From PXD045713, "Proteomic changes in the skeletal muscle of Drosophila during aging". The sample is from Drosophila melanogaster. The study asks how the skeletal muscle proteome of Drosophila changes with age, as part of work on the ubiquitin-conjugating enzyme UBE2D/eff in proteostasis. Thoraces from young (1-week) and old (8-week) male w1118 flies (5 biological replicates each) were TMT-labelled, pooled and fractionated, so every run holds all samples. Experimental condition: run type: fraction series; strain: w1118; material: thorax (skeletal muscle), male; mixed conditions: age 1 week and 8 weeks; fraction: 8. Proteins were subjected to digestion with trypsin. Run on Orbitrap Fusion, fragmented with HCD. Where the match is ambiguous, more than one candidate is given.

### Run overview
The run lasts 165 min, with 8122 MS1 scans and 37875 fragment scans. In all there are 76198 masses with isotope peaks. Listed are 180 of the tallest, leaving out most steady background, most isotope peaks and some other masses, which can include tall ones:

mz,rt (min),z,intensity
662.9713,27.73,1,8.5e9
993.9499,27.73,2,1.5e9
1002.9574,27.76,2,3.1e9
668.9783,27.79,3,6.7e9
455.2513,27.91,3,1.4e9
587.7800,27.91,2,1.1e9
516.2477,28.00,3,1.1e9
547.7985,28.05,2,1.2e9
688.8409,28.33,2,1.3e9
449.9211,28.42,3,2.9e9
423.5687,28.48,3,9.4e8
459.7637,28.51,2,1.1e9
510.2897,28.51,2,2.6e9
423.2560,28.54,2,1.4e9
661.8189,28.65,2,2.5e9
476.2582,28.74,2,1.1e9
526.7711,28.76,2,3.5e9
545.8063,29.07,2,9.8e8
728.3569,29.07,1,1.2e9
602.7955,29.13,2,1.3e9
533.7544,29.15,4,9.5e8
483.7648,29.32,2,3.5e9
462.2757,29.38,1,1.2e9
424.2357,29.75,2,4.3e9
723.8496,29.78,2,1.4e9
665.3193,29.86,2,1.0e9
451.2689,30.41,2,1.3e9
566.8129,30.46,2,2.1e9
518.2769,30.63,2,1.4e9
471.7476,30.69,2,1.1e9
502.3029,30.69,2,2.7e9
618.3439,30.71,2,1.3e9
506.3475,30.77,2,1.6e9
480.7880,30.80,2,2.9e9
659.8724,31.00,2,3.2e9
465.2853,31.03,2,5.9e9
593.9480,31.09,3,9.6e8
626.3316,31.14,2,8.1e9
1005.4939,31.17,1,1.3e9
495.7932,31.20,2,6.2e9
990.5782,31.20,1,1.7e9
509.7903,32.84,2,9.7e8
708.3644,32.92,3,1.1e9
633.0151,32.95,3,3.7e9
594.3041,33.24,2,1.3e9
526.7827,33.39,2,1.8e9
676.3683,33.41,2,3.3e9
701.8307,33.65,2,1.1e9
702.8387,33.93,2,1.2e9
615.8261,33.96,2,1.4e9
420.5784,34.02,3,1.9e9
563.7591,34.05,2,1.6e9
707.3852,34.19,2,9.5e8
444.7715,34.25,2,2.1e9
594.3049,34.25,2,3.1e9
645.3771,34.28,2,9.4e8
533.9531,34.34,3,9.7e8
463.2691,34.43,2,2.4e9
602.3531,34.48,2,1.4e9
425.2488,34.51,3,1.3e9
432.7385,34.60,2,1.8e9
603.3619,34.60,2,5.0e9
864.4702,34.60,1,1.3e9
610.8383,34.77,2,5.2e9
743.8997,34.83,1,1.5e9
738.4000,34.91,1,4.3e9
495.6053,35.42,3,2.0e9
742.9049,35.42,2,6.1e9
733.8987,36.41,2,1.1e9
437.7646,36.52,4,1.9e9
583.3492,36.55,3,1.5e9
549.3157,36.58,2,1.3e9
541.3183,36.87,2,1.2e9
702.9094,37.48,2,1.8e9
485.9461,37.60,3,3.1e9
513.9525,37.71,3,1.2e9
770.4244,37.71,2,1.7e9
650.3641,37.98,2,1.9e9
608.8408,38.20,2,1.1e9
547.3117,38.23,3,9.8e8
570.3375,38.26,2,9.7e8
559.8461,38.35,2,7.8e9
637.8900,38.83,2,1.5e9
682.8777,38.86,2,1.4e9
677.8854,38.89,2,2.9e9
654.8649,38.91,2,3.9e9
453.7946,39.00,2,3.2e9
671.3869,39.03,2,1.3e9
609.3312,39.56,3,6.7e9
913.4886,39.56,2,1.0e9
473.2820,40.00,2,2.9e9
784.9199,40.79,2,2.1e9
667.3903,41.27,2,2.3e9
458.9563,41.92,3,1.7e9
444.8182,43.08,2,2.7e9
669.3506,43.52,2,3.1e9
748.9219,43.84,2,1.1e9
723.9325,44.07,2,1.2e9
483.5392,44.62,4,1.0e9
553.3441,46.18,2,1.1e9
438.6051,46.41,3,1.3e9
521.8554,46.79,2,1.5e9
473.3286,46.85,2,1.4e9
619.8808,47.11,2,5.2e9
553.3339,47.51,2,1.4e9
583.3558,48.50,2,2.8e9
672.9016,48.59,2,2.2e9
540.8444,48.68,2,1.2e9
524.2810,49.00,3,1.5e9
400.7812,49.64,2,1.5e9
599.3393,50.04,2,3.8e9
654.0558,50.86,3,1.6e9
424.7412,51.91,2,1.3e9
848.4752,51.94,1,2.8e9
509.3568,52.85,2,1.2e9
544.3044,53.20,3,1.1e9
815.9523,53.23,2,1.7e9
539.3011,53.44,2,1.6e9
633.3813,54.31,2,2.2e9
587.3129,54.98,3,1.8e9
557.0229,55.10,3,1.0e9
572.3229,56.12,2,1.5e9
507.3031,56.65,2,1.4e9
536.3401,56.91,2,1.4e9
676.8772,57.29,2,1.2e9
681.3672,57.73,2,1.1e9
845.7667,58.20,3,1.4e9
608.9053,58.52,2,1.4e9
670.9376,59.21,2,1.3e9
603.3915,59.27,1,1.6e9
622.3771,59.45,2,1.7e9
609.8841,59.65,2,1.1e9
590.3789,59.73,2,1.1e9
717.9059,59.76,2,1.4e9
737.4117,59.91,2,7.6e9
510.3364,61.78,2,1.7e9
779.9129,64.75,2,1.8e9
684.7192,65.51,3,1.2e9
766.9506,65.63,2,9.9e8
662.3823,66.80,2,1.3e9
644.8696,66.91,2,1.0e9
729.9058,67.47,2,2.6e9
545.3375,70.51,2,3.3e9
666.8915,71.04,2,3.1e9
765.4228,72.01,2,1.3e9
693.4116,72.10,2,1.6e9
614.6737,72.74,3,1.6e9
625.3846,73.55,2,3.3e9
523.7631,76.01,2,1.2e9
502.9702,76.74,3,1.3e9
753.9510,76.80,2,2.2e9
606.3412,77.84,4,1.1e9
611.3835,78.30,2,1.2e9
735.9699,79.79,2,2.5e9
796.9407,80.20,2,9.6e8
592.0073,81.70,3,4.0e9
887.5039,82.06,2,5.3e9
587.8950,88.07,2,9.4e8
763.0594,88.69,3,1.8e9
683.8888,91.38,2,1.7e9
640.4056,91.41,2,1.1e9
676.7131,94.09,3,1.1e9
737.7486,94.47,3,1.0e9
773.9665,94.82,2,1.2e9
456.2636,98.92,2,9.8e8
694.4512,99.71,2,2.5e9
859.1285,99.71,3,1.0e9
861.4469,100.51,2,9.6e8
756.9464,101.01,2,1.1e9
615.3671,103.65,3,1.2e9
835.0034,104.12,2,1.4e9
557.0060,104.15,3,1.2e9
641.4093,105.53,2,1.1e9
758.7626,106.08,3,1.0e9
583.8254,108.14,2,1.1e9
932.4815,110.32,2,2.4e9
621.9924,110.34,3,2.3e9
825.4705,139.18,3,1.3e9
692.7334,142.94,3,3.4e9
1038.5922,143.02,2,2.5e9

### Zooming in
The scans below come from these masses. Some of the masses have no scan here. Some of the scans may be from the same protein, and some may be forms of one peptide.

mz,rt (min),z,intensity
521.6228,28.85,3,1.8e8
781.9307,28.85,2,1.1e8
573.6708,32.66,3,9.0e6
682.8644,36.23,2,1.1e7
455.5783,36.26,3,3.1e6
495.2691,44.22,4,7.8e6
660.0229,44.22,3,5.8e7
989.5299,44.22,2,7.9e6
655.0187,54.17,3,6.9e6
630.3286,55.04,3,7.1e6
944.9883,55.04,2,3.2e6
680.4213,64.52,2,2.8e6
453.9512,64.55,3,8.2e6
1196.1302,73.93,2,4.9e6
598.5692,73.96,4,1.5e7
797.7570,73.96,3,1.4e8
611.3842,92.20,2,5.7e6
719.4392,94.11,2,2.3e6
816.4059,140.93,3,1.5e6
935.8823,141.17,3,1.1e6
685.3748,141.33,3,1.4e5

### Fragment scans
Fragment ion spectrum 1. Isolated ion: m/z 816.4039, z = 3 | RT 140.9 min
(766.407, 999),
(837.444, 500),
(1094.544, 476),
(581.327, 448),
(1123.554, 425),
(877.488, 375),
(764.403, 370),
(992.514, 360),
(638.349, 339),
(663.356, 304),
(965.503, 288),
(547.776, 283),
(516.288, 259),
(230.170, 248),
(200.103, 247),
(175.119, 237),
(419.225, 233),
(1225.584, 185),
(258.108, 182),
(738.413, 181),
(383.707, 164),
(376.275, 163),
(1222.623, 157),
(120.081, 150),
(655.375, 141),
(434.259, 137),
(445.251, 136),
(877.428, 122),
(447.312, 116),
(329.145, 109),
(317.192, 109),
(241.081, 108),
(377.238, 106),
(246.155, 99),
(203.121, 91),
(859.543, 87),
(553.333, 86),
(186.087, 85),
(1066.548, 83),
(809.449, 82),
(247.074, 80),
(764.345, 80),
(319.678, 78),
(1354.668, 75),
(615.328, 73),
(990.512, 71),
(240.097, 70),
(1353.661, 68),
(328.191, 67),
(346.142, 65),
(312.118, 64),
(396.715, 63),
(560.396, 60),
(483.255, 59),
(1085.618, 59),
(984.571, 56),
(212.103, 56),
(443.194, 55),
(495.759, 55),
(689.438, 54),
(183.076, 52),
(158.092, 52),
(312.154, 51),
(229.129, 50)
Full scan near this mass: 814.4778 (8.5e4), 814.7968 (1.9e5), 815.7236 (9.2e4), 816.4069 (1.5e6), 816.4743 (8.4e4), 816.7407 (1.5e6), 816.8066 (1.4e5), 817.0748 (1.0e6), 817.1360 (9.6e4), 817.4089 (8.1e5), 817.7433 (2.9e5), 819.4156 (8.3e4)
Marked peaks: y1 = 175.119, y2 = 246.155, y3 = 317.192, y4 = 445.251, y5 = 516.288, y6 = 663.356, y7 = 764.403, y8 = 877.488, y9 = 992.514, y10 = 1123.554, y11 = 1222.623, y12 = 1353.661, b1 = 377.238, b2 = 434.259, b3 = 581.327, b4 = 638.349, b5 = 766.407, b6 = 837.444, b7 = 965.503, b8 = 1094.544, b9 = 1225.584, y1-NH3 = 158.092, y2-NH3 = 229.129, a3 = 553.333, a5 = 738.413, a6 = 809.449, a8 = 1066.548, internal GQ = 186.087, internal QA = 200.103, internal QE-H2O = 240.097, internal MD = 247.074, internal QE = 258.108, internal AQE = 329.145, internal VMD = 346.142, immonium F = 120.081, cleaved tag = 230.170, y12 iso1 = 1354.668
Putative IDs:
1. [+229.1629]-FGFGQAQEMVMDLTFAQAAR (99%)
Protein: DnaJ homolog l(2)tid, mitochondrial (l(2)tid, Q27237)
Likely also present: [+229.1629]-M[+15.9949]ANSDILLSGLGGLGLEIAK[+229.1629]/3 at m/z 816.14, with y1 = 376.275, y2 = 447.312, y3 = 560.396, y4 = 689.438, b5 = 764.345, y6 = 859.543, b6 = 877.428, b7 = 990.512

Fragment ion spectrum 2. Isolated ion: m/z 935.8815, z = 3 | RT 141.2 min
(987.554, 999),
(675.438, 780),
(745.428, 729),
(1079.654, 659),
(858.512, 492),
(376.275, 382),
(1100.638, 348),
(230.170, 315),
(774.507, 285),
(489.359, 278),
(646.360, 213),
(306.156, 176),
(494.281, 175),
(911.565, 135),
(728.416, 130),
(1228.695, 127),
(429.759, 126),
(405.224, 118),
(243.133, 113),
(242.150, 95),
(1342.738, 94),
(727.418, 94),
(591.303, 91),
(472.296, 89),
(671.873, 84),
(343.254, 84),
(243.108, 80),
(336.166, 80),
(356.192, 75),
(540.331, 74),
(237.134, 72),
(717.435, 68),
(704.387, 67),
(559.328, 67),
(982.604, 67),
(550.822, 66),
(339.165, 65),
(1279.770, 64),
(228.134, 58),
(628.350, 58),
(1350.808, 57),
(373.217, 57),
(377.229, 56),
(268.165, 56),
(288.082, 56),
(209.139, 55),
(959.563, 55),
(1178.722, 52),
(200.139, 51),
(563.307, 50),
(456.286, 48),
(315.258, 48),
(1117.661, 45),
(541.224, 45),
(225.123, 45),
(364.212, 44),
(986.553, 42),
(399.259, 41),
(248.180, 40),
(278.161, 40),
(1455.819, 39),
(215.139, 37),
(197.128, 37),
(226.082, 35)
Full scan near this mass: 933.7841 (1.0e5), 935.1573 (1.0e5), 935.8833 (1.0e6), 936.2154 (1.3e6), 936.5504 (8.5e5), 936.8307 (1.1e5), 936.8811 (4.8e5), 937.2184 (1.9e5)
Marked peaks: y1 = 376.275, y2 = 489.359, y3 = 675.438, y4 = 774.507, y5 = 911.565, y5^2 = 456.286, y6 = 982.604, y7 = 1079.654, y7^2 = 540.331, y8 = 1178.722, y9 = 1279.770, y10 = 1350.808, b1 = 343.254, b2 = 472.296, b3 = 559.328, b4 = 646.360, b5 = 745.428, b6 = 858.512, b7 = 987.554, b8 = 1100.638, b9 = 1228.695, b10 = 1342.738, b11 = 1455.819, b4-H2O = 628.350, b5-H2O = 727.418, a1 = 315.258, a5 = 717.435, a7 = 959.563, internal VP = 197.128, internal NL-CO = 200.139, internal HV-CO = 209.139, internal LE-CO = 215.139, internal LE-H2O = 225.123, internal NL = 228.134, internal HV = 237.134, internal LQ = 242.150, internal QN = 243.108, internal LE = 243.133, internal VPA = 268.165, internal PAH = 306.156, internal LQN = 356.192, internal VPAH = 405.224, internal PAHVW = 591.303, internal PAHVWL = 704.387, cleaved tag = 230.170
Putative IDs:
1. [+229.1629]-IESSVLELQNLATVPAHVWLK[+229.1629] (99%)
Protein: RNA-binding protein 4F (Rnp4F, Q9W4D2)

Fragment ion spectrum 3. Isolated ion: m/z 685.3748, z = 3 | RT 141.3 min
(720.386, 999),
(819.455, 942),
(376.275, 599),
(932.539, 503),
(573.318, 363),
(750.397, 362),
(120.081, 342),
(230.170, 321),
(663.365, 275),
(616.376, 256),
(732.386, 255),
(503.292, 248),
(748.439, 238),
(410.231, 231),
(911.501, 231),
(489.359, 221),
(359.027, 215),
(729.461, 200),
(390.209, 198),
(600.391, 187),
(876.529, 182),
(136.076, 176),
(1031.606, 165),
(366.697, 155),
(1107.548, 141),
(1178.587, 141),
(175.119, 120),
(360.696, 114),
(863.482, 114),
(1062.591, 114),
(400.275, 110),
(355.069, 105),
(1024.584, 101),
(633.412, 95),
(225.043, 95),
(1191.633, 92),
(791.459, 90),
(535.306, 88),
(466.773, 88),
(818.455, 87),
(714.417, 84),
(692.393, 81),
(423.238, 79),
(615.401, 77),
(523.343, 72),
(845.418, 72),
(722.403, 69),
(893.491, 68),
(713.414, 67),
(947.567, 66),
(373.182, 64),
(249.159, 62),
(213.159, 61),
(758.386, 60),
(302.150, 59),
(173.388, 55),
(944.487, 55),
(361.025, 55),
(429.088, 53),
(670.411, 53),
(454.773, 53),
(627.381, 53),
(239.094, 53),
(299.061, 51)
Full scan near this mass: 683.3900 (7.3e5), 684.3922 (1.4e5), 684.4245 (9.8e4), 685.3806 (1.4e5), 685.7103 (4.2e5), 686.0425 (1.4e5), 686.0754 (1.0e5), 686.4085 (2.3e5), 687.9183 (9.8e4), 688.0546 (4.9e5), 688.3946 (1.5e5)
Marked peaks: y1 = 175.119, y3 = 390.209, y4 = 503.292, y5 = 616.376, y6 = 729.461, y7 = 876.529, y8 = 947.567, y9 = 1062.591, y10 = 1191.633, b3 = 535.306, b4 = 663.365, b5 = 750.397, b6 = 863.482, b8 = 1107.548, b9 = 1178.587, y3-NH3 = 373.182, b5-H2O = 732.386, a5 = 722.403, immonium F = 120.081, cleaved tag = 230.170
Putative IDs:
1. [+229.1629]-FGTQSIEDAFLILSQR (99%)
Protein: RH61964p (Dmel\CG11147, Q9VMM9)

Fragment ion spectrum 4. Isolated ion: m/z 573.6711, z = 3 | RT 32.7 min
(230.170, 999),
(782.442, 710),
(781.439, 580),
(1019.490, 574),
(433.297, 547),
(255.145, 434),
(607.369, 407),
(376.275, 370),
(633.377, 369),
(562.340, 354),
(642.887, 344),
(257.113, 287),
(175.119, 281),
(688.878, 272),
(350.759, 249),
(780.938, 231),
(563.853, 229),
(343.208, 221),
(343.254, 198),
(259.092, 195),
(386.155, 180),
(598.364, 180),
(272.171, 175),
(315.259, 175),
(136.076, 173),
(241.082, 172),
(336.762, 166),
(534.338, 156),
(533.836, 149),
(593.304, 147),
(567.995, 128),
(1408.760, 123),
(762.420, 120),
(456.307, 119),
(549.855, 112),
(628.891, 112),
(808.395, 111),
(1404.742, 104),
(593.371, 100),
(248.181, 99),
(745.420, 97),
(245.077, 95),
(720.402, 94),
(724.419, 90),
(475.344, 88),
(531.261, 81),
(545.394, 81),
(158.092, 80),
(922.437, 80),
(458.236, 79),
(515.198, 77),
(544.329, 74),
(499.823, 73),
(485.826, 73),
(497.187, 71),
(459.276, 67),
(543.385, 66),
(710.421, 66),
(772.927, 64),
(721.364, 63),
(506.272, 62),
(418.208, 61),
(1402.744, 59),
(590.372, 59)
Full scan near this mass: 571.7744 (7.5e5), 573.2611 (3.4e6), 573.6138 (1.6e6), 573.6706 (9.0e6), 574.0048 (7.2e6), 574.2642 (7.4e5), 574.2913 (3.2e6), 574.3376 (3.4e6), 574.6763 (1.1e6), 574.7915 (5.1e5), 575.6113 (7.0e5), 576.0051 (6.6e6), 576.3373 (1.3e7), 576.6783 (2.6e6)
Marked peaks: y1 = 175.119, y2 = 272.171, y4 = 506.272, y5 = 593.304, y6 = 721.364, y7 = 808.395, y8 = 922.437, y9 = 1019.490, y10^2 = 688.878, b1 = 343.254, b2^2 = 350.759, b4^2 = 456.307, b5^2 = 499.823, b6^2 = 563.853, b7^2 = 607.369, b8^2 = 642.887, b9^2 = 724.419, y1-NH3 = 158.092, y2-NH3 = 255.145, y3-NH3 = 418.208, b7-H2O^2 = 598.364, a1 = 315.259, parent-NH3^3 = 567.995, immonium Y = 136.076, cleaved tag = 230.170
Putative IDs:
1. [+229.1629]-IK[+229.1629]PNSQSAYPR (99%)
Protein: RNA-binding protein 4F (Rnp4F, Q9W4D2)

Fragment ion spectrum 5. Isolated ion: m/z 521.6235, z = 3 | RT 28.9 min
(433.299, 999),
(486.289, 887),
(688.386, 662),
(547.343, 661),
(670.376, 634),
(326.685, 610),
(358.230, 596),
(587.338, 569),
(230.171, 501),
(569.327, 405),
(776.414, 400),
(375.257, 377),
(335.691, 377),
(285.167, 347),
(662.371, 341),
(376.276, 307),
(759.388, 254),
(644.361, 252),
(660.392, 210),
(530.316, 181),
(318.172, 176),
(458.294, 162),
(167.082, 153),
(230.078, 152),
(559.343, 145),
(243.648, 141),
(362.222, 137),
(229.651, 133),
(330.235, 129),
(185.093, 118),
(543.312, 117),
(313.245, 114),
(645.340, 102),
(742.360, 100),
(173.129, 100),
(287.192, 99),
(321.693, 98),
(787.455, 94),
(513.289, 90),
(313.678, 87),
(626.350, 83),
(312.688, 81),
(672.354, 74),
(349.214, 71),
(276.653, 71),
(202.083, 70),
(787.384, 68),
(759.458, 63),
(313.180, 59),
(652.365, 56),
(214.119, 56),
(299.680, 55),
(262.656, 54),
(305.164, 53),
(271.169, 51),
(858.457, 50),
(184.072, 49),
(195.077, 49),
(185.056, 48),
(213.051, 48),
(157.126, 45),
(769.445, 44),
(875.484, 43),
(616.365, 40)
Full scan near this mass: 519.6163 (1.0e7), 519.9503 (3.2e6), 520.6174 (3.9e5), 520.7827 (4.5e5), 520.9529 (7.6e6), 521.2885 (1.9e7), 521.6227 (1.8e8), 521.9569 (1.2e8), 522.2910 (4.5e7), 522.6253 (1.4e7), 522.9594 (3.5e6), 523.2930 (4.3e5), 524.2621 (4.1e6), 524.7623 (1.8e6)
Marked peaks: y1 = 376.276, y2 = 433.299, y3 = 547.343, y4 = 662.371, y5 = 776.414, y6 = 875.484, b1 = 287.192, b2 = 358.230, b3 = 486.289, b4 = 587.338, b5 = 688.386, b6 = 787.455, y3-NH3 = 530.316, y4-H2O = 644.361, y4-NH3 = 645.340, y5-NH3 = 759.388, y6-NH3 = 858.457, b4-H2O = 569.327, b5-H2O = 670.376, b6-H2O = 769.445, a2 = 330.235, a3 = 458.294, a4 = 559.343, a5 = 660.392, a6 = 759.458, internal ND-CO = 202.083, internal VN = 214.119, internal ND = 230.078, cleaved tag = 230.171
Putative IDs:
1. [+229.1629]-GAQTTVNDNGK[+229.1629] (99%)
Protein: GH19142p (Dmel\CG17549, Q9VIX6)

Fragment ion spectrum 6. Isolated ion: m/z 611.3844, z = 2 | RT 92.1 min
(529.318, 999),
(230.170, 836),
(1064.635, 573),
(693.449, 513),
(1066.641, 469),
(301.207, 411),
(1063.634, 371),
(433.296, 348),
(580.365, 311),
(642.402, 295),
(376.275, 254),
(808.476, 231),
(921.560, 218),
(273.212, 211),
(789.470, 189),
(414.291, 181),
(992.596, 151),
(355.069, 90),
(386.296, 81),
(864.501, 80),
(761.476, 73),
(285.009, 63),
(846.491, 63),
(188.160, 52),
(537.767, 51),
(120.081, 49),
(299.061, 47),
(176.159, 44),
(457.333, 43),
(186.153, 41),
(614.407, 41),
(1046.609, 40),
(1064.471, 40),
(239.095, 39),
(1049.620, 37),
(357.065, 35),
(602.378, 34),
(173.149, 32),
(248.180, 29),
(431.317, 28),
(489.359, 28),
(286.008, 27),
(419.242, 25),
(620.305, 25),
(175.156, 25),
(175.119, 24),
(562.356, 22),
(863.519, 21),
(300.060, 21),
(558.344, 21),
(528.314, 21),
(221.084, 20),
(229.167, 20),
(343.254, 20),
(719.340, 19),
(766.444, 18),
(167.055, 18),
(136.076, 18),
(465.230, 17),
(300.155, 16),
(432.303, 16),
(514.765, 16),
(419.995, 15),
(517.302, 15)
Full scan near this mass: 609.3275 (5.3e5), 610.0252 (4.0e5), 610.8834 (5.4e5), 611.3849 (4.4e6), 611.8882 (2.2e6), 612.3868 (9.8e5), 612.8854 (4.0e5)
Marked peaks: y1 = 376.275, y2 = 433.296, y3 = 580.365, y4 = 693.449, y5 = 808.476, y6 = 921.560, b1 = 301.207, b2 = 414.291, b3 = 529.318, b4 = 642.402, b5 = 789.470, b6 = 846.491, y3-H2O = 562.356, a1 = 273.212, a2 = 386.296, a4 = 614.407, a5 = 761.476, parent-H2O^2 = 602.378, immonium F = 120.081, cleaved tag = 230.170
Putative IDs:
1. [+229.1629]-ALDLFGK[+229.1629] (99%)
Protein: Regulatory protein zeste (prod, Q7JNE1)

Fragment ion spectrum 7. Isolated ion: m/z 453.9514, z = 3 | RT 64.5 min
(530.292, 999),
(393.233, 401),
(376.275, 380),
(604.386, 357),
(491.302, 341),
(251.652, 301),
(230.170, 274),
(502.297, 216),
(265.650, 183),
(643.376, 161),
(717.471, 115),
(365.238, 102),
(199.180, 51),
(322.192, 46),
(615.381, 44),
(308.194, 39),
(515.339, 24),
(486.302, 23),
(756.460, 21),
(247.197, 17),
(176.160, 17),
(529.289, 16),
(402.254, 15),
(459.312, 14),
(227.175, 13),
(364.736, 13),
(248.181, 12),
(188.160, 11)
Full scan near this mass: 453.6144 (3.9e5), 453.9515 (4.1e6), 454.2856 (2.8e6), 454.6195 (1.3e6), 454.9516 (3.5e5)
Marked peaks: y1 = 376.275, y2 = 491.302, y3 = 604.386, y4 = 717.471, b1 = 393.233, b2 = 530.292, b2^2 = 265.650, b3 = 643.376, b3^2 = 322.192, b4 = 756.460, a1 = 365.238, a2 = 502.297, a3 = 615.381, internal LL-CO = 199.180, internal LL = 227.175, cleaved tag = 230.170
Putative IDs:
1. [+229.1629]-YHLLLDK[+229.1629] (99%)
Protein: Protein vav (Vav, Q9NHV9)

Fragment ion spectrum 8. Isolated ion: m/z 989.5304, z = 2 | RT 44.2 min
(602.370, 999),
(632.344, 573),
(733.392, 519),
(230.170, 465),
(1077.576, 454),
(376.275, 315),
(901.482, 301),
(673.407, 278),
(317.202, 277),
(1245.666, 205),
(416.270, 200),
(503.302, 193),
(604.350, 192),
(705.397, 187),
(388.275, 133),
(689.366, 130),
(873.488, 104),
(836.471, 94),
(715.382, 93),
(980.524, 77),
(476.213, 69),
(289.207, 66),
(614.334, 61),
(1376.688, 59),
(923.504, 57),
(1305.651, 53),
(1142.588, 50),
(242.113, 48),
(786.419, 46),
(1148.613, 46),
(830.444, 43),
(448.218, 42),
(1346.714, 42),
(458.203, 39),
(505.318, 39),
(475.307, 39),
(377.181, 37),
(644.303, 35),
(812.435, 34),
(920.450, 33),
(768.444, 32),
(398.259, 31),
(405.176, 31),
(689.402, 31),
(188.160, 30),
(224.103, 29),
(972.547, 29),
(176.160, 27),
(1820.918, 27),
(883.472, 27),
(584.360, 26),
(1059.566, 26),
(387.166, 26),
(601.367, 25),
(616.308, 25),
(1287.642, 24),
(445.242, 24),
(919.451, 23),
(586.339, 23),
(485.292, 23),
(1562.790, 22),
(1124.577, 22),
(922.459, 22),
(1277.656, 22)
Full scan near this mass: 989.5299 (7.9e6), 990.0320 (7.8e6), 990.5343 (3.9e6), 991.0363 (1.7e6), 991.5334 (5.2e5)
Marked peaks: y1 = 376.275, y2 = 505.318, y3 = 602.370, y4 = 673.407, y5 = 836.471, y6 = 923.504, y7 = 980.524, y8 = 1077.576, y9 = 1148.613, y10 = 1245.666, y11 = 1346.714, y13 = 1562.790, b1 = 317.202, b2 = 416.270, b3 = 503.302, b4 = 632.344, b5 = 733.392, b6 = 830.444, b7 = 901.482, b10 = 1142.588, b11 = 1305.651, b12 = 1376.688, y3-H2O = 584.360, y8-H2O = 1059.566, b2-H2O = 398.259, b3-H2O = 485.292, b4-H2O = 614.334, b5-H2O = 715.382, b6-H2O = 812.435, b7-H2O = 883.472, b10-H2O = 1124.577, b11-H2O = 1287.642, a1 = 289.207, a2 = 388.275, a3 = 475.307, a4 = 604.350, a5 = 705.397, a7 = 873.488, a11 = 1277.656, internal PGS-H2O = 224.103, internal PGS = 242.113, internal PGSY = 405.176, internal PGSYA = 476.213, cleaved tag = 230.170
Putative IDs:
1. [+229.1629]-SVSETPAPGSYAPEK[+229.1629] (99%)
Protein: Uncharacterized protein, isoform I (Dmel\CG8086, M9PB71)

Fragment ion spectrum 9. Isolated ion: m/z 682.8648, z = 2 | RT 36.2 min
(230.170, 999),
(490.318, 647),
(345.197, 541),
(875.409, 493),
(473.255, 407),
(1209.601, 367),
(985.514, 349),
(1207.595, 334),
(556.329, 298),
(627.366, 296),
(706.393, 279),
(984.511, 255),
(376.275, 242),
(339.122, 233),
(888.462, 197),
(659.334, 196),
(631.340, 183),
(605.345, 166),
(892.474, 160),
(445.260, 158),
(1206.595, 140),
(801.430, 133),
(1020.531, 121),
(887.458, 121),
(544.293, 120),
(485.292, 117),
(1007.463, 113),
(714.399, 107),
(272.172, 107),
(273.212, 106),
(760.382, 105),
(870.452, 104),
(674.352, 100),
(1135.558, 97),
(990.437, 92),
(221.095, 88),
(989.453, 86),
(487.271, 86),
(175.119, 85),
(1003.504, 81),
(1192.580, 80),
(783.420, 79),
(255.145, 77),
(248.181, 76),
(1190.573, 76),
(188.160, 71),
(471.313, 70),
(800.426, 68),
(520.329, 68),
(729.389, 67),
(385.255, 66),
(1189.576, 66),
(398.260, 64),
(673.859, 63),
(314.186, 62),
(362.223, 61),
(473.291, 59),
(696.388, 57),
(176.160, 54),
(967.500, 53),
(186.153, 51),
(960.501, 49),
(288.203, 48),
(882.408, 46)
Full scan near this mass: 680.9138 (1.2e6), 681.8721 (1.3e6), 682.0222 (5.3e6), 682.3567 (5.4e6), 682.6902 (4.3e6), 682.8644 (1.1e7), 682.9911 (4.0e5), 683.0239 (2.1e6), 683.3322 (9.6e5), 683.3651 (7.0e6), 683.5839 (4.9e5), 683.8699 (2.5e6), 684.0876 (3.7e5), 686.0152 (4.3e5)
Marked peaks: y1 = 376.275, y2 = 490.318, y3 = 605.345, y4 = 706.393, y5 = 892.474, y6 = 1020.531, b1 = 345.197, b2 = 473.255, b3 = 659.334, b4 = 760.382, b5 = 875.409, b6 = 989.453, y2-NH3 = 473.291, y6-NH3 = 1003.504, a2 = 445.260, a3 = 631.340, parent-H2O^2 = 673.859, parent-NH3^2 = 674.352, cleaved tag = 230.170
Putative IDs:
1. [+229.1629]-DQWTDNK[+229.1629] (99%)
Protein: DnaJ homolog l(2)tid, mitochondrial (l(2)tid, Q27237)

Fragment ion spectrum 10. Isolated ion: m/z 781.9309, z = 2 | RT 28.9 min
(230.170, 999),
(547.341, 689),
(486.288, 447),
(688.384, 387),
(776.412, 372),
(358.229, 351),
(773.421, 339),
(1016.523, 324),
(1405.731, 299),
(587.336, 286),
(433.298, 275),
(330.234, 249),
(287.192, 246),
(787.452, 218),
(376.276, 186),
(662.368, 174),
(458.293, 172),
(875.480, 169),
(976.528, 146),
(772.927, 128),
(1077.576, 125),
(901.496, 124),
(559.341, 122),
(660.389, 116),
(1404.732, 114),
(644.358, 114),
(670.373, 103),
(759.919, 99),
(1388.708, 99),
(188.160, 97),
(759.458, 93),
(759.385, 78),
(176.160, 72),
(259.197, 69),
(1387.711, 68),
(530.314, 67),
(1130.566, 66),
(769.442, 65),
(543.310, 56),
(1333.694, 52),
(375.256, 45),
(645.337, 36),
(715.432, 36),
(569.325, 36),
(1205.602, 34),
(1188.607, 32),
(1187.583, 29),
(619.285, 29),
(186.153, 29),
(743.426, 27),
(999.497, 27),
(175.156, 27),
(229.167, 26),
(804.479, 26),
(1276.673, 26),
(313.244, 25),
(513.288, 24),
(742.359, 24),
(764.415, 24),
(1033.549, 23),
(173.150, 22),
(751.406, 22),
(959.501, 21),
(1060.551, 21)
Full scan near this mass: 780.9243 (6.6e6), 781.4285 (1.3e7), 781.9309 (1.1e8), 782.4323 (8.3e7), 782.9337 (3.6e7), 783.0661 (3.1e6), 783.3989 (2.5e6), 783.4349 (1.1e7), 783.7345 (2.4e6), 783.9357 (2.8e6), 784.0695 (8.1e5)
The same neutral mass as scan 5, in a different charge state and at about the same time. The peaks in common include scan 5's b5, b6, y1, y2, y3, y4, y5 and y6.
Marked peaks: y1 = 376.276, y2 = 433.298, y3 = 547.341, y4 = 662.368, y5 = 776.412, y6 = 875.480, y7 = 976.528, y8 = 1077.576, y10 = 1276.673, b1 = 287.192, b2 = 358.229, b3 = 486.288, b4 = 587.336, b5 = 688.384, b6 = 787.452, b7 = 901.496, b8 = 1016.523, b9 = 1130.566, b10 = 1187.583, y3-NH3 = 530.314, y4-H2O = 644.358, y4-NH3 = 645.337, y5-NH3 = 759.385, y7-NH3 = 959.501, y8-NH3 = 1060.551, y9-NH3 = 1188.607, b4-H2O = 569.325, b5-H2O = 670.373, b6-H2O = 769.442, b8-NH3 = 999.497, a1 = 259.197, a2 = 330.234, a3 = 458.293, a4 = 559.341, a5 = 660.389, a6 = 759.458, parent-H2O^2 = 772.927, parent-NH3^2 = 773.421, cleaved tag = 230.170
Putative IDs:
1. [+229.1629]-GAQTTVNDNGK[+229.1629] (99%)
Protein: GH19142p (Dmel\CG17549, Q9VIX6)

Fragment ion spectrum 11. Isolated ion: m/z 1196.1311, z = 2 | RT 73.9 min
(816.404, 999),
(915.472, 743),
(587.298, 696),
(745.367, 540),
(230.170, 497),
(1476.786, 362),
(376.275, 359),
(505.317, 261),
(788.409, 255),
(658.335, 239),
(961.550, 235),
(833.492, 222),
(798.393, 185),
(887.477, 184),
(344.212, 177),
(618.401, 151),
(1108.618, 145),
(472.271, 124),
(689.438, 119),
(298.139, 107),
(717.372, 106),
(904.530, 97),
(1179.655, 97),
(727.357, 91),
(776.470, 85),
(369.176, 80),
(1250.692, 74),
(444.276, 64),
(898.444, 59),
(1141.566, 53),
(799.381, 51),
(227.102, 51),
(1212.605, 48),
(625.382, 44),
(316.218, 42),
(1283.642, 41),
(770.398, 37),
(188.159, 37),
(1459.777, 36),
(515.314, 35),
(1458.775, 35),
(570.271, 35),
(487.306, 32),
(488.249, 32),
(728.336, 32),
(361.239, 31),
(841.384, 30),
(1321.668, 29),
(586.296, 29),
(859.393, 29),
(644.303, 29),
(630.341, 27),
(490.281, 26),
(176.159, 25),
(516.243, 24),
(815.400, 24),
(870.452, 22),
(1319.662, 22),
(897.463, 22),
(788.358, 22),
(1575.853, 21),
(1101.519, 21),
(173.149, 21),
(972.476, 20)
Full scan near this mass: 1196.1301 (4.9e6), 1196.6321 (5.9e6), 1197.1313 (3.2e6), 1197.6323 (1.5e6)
Marked peaks: y1 = 376.275, y2 = 505.317, y3 = 618.401, y4 = 689.438, y5 = 776.470, y6 = 833.492, y7 = 904.530, y8 = 961.550, y9 = 1108.618, y10 = 1179.655, y11 = 1250.692, y13 = 1476.786, y14 = 1575.853, b1 = 344.212, b2 = 472.271, b3 = 587.298, b4 = 658.335, b5 = 745.367, b6 = 816.404, b7 = 915.472, b9 = 1141.566, b10 = 1212.605, b11 = 1283.642, y2-H2O = 487.306, y13-H2O = 1458.775, b3-NH3 = 570.271, b5-H2O = 727.357, b5-NH3 = 728.336, b6-H2O = 798.393, b6-NH3 = 799.381, b7-H2O = 897.463, b7-NH3 = 898.444, a1 = 316.218, a2 = 444.276, a4 = 630.341, a5 = 717.372, a6 = 788.409, a7 = 887.477, internal PE = 227.102, internal PEA = 298.139, internal PEAA = 369.176, internal PEAAF = 516.243, cleaved tag = 230.170, y13-H2O iso1 = 1459.777
Putative IDs:
1. [+229.1629]-NQDASAVPEAAFGAGSAIEK[+229.1629] (99%)
Protein: RE10908p (Dmel\CG8613, Q5BIA9)

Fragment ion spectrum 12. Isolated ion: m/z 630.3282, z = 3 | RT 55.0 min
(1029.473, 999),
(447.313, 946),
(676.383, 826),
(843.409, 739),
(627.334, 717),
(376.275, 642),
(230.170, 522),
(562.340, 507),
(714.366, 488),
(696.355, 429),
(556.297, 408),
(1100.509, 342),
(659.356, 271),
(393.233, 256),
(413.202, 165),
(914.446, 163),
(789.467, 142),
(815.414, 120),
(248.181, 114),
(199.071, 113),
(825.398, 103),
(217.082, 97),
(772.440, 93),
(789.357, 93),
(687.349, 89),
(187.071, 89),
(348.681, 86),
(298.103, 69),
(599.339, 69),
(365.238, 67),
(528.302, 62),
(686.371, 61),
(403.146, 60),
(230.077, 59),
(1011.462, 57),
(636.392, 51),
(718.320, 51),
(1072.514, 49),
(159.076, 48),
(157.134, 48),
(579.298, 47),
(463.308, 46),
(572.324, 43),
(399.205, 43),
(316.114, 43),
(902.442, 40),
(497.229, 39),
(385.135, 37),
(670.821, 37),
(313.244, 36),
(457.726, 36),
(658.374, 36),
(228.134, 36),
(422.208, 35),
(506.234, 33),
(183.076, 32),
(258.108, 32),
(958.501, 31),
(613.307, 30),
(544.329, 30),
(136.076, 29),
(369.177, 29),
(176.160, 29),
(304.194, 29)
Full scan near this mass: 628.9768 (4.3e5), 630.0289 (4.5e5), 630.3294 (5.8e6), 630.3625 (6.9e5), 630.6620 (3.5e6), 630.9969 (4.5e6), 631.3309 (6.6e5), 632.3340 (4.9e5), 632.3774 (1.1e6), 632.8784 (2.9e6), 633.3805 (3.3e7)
Marked peaks: y1 = 376.275, y2 = 447.313, y3 = 562.340, y4 = 676.383, y5 = 789.467, b1 = 393.233, b2 = 556.297, b3 = 627.334, b4 = 714.366, b5 = 843.409, b6 = 914.446, b7 = 1029.473, b8 = 1100.509, y3-H2O = 544.329, y4-H2O = 658.374, y4-NH3 = 659.356, y5-NH3 = 772.440, y7-NH3 = 958.501, y9-H2O^2 = 579.298, b4-H2O = 696.355, b5-H2O = 825.398, b7-H2O = 1011.462, a1 = 365.238, a2 = 528.302, a3 = 599.339, a4 = 686.371, a5 = 815.414, a8 = 1072.514, internal AS = 159.076, internal AD = 187.071, internal SE-H2O = 199.071, internal SE = 217.082, internal LN = 228.134, internal ND = 230.077, internal ADA = 258.108, internal EAD-H2O = 298.103, internal EAD = 316.114, internal SEAD = 403.146, immonium Y = 136.076, cleaved tag = 230.170
Putative IDs:
1. [+229.1629]-YYASEADALNDAK[+229.1629] (99%)
Protein: RH61964p (Dmel\CG11147, Q9VMM9)

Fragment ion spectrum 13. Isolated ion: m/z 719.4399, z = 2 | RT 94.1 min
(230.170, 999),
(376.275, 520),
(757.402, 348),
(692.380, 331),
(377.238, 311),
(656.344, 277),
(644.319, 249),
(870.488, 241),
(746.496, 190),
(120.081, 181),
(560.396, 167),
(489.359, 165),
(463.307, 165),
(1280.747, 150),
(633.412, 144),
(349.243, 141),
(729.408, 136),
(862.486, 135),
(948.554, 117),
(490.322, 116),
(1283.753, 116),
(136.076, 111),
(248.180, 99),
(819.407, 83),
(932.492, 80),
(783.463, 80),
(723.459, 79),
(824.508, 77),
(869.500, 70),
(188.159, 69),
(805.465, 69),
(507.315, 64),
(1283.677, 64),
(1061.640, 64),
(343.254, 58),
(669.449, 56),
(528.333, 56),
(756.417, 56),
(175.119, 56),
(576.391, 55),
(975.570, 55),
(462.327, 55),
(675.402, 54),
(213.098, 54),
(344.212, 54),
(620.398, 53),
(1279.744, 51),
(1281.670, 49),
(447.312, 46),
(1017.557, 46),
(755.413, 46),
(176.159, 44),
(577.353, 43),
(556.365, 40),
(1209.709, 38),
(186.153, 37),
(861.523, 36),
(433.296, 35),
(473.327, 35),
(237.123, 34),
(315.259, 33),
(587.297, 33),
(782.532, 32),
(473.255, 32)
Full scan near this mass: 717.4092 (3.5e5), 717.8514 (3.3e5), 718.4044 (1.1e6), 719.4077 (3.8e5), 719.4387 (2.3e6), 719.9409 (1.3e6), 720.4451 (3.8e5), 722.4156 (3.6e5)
Marked peaks: y1 = 376.275, y2 = 463.307, y3 = 576.391, y4 = 633.412, y5 = 746.496, y6 = 861.523, y7 = 948.554, y8 = 1061.640, b1 = 377.238, b2 = 490.322, b3 = 577.353, b4 = 692.380, b5 = 805.465, b6 = 862.486, b7 = 975.570, a1 = 349.243, a2 = 462.327, immonium F = 120.081, cleaved tag = 230.170
Putative IDs:
1. [+229.1629]-FISDLGISK[+229.1629] (99%)
Protein: DNA-directed RNA polymerase III subunit RPC6 (Polr3F, Q9VD25)

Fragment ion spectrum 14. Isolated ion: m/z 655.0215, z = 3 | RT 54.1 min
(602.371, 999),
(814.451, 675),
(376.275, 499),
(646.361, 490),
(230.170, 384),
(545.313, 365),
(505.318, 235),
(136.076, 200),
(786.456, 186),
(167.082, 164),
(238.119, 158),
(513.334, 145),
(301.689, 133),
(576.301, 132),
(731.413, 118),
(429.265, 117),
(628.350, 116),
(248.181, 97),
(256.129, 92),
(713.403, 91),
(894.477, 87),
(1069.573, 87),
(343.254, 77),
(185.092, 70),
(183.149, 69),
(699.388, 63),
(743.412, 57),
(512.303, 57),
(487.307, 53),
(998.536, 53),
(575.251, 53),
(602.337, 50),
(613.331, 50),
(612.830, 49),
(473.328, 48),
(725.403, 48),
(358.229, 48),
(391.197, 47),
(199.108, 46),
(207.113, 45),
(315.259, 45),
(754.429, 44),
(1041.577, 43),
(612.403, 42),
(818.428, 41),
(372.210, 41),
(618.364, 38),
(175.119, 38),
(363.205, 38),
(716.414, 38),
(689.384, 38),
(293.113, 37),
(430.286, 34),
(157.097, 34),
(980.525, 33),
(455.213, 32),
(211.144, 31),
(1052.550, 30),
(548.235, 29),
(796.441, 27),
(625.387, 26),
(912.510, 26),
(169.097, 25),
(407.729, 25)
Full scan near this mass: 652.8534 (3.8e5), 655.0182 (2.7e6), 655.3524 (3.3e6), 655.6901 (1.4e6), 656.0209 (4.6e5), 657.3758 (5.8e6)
Marked peaks: y1 = 376.275, y2 = 505.318, y3 = 602.371, y3^2 = 301.689, y4 = 731.413, y5 = 894.477, y7 = 1052.550, b1 = 343.254, b2 = 430.286, b3 = 545.313, b4 = 646.361, b5 = 743.412, b6 = 814.451, b8 = 998.536, b9 = 1069.573, y2-H2O = 487.307, y4-H2O = 713.403, b4-H2O = 628.350, b5-H2O = 725.403, b6-H2O = 796.441, b8-H2O = 980.525, a1 = 315.259, a4 = 618.364, a6 = 786.456, a9 = 1041.577, internal PS-CO = 157.097, internal PS-H2O = 167.082, internal PA = 169.097, internal PS = 185.092, internal TP = 199.108, internal APS-H2O = 238.119, internal APS = 256.129, internal YE = 293.113, internal PSAYE = 548.235, immonium Y = 136.076, cleaved tag = 230.170
Putative IDs:
1. [+229.1629]-ISDTPAPSAYEPEK[+229.1629] (99%)
Protein: Uncharacterized protein, isoform I (Dmel\CG8086, M9PB71)

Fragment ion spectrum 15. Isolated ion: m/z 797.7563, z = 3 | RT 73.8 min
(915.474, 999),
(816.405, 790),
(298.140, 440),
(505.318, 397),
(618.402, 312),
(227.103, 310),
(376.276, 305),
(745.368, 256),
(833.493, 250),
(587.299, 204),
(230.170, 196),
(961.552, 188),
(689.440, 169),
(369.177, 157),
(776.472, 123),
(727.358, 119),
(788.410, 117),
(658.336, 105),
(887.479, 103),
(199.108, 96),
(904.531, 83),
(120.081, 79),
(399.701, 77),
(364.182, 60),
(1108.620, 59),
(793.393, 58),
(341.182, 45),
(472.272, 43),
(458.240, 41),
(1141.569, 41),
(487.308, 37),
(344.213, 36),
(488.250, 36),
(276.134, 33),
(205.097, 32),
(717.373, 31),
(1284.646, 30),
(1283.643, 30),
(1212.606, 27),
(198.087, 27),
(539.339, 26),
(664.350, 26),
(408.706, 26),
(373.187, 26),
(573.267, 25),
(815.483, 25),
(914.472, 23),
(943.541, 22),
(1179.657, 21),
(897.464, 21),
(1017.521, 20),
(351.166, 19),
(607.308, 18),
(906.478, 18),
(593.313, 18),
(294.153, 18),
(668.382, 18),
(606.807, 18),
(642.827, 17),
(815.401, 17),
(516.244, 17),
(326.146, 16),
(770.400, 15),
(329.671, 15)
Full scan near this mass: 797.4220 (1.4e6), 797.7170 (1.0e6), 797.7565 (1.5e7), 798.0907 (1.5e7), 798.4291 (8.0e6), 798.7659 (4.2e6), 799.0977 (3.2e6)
The same neutral mass as scan 11, at another charge and at about the same time. The peaks in common include that scan's y3, y4, y5, y6, y7, y8, y9 and y10.
Marked peaks: y1 = 376.276, y2 = 505.318, y3 = 618.402, y4 = 689.440, y5 = 776.472, y6 = 833.493, y7 = 904.531, y8 = 961.552, y9 = 1108.620, y10 = 1179.657, b1 = 344.213, b2 = 472.272, b3 = 587.299, b4 = 658.336, b5 = 745.368, b6 = 816.405, b7 = 915.474, b9 = 1141.569, b10 = 1212.606, b11 = 1283.643, y2-H2O = 487.308, y6-H2O = 815.483, y8-H2O = 943.541, b5-H2O = 727.358, b7-H2O = 897.464, a5 = 717.373, a6 = 788.410, a7 = 887.479, internal PE-CO = 199.108, internal FG = 205.097, internal PE = 227.103, internal AFG = 276.134, internal PEA = 298.140, internal PEAA = 369.177, internal PEAAF = 516.244, internal PEAAFG = 573.267, immonium F = 120.081, cleaved tag = 230.170, b11 iso1 = 1284.646
Putative IDs:
1. [+229.1629]-NQDASAVPEAAFGAGSAIEK[+229.1629] (99%)
Protein: RE10908p (Dmel\CG8613, Q5BIA9)

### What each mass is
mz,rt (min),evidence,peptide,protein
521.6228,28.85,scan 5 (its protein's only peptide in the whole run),[+229.1629]-GAQTTVNDNGK[+229.1629],GH19142p (Q9VIX6) (rests on one peptide)
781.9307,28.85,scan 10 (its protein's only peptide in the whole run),[+229.1629]-GAQTTVNDNGK[+229.1629],GH19142p (Q9VIX6) (rests on one peptide)
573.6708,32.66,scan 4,[+229.1629]-IK[+229.1629]PNSQSAYPR,Rnp4F
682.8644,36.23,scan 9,[+229.1629]-DQWTDNK[+229.1629],l(2)tid
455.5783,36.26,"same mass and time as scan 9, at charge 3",[+229.1629]-DQWTDNK[+229.1629],l(2)tid
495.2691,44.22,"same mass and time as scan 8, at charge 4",[+229.1629]-SVSETPAPGSYAPEK[+229.1629],"Uncharacterized protein, isoform I (M9PB71)"
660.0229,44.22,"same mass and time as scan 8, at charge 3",[+229.1629]-SVSETPAPGSYAPEK[+229.1629],"Uncharacterized protein, isoform I (M9PB71)"
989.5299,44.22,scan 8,[+229.1629]-SVSETPAPGSYAPEK[+229.1629],"Uncharacterized protein, isoform I (M9PB71)"
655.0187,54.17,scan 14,[+229.1629]-ISDTPAPSAYEPEK[+229.1629],"Uncharacterized protein, isoform I (M9PB71)"
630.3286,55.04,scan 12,[+229.1629]-YYASEADALNDAK[+229.1629],RH61964p (Q9VMM9)
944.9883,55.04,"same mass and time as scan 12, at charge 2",[+229.1629]-YYASEADALNDAK[+229.1629],RH61964p (Q9VMM9)
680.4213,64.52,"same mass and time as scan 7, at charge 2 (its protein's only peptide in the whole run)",[+229.1629]-YHLLLDK[+229.1629],Vav (rests on one peptide)
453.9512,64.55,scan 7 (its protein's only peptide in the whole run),[+229.1629]-YHLLLDK[+229.1629],Vav (rests on one peptide)
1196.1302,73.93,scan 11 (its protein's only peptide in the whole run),[+229.1629]-NQDASAVPEAAFGAGSAIEK[+229.1629],RE10908p (Q5BIA9) (rests on one peptide)
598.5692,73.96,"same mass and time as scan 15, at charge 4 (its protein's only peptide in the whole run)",[+229.1629]-NQDASAVPEAAFGAGSAIEK[+229.1629],RE10908p (Q5BIA9) (rests on one peptide)
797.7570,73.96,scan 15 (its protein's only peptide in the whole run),[+229.1629]-NQDASAVPEAAFGAGSAIEK[+229.1629],RE10908p (Q5BIA9) (rests on one peptide)
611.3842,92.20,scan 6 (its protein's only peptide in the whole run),[+229.1629]-ALDLFGK[+229.1629],prod (rests on one peptide)
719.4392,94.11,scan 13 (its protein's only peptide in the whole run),[+229.1629]-FISDLGISK[+229.1629],Polr3F (rests on one peptide)
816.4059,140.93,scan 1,[+229.1629]-FGFGQAQEMVMDLTFAQAAR,l(2)tid
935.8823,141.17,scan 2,[+229.1629]-IESSVLELQNLATVPAHVWLK[+229.1629],Rnp4F
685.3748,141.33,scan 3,[+229.1629]-FGTQSIEDAFLILSQR,RH61964p (Q9VMM9)

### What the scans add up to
- Scans 1 and 9: 2 peptides of DnaJ homolog l(2)tid, mitochondrial (l(2)tid, Q27237). These scans cover residues 194-213 and 483-489 of its 520 residues.
- Scans 2 and 4: 2 peptides of RNA-binding protein 4F (Rnp4F, Q9W4D2). These scans cover residues 184-204 and 632-642 of its 941 residues.
- Scans 3 and 12: 2 peptides of RH61964p (Dmel\CG11147, Q9VMM9). These scans cover residues 229-244 and 404-416 of its 711 residues.
- Scans 8 and 14: 2 peptides of Uncharacterized protein, isoform I (Dmel\CG8086, M9PB71). These scans cover residues 394-408 and 1352-1365 of its 1603 residues.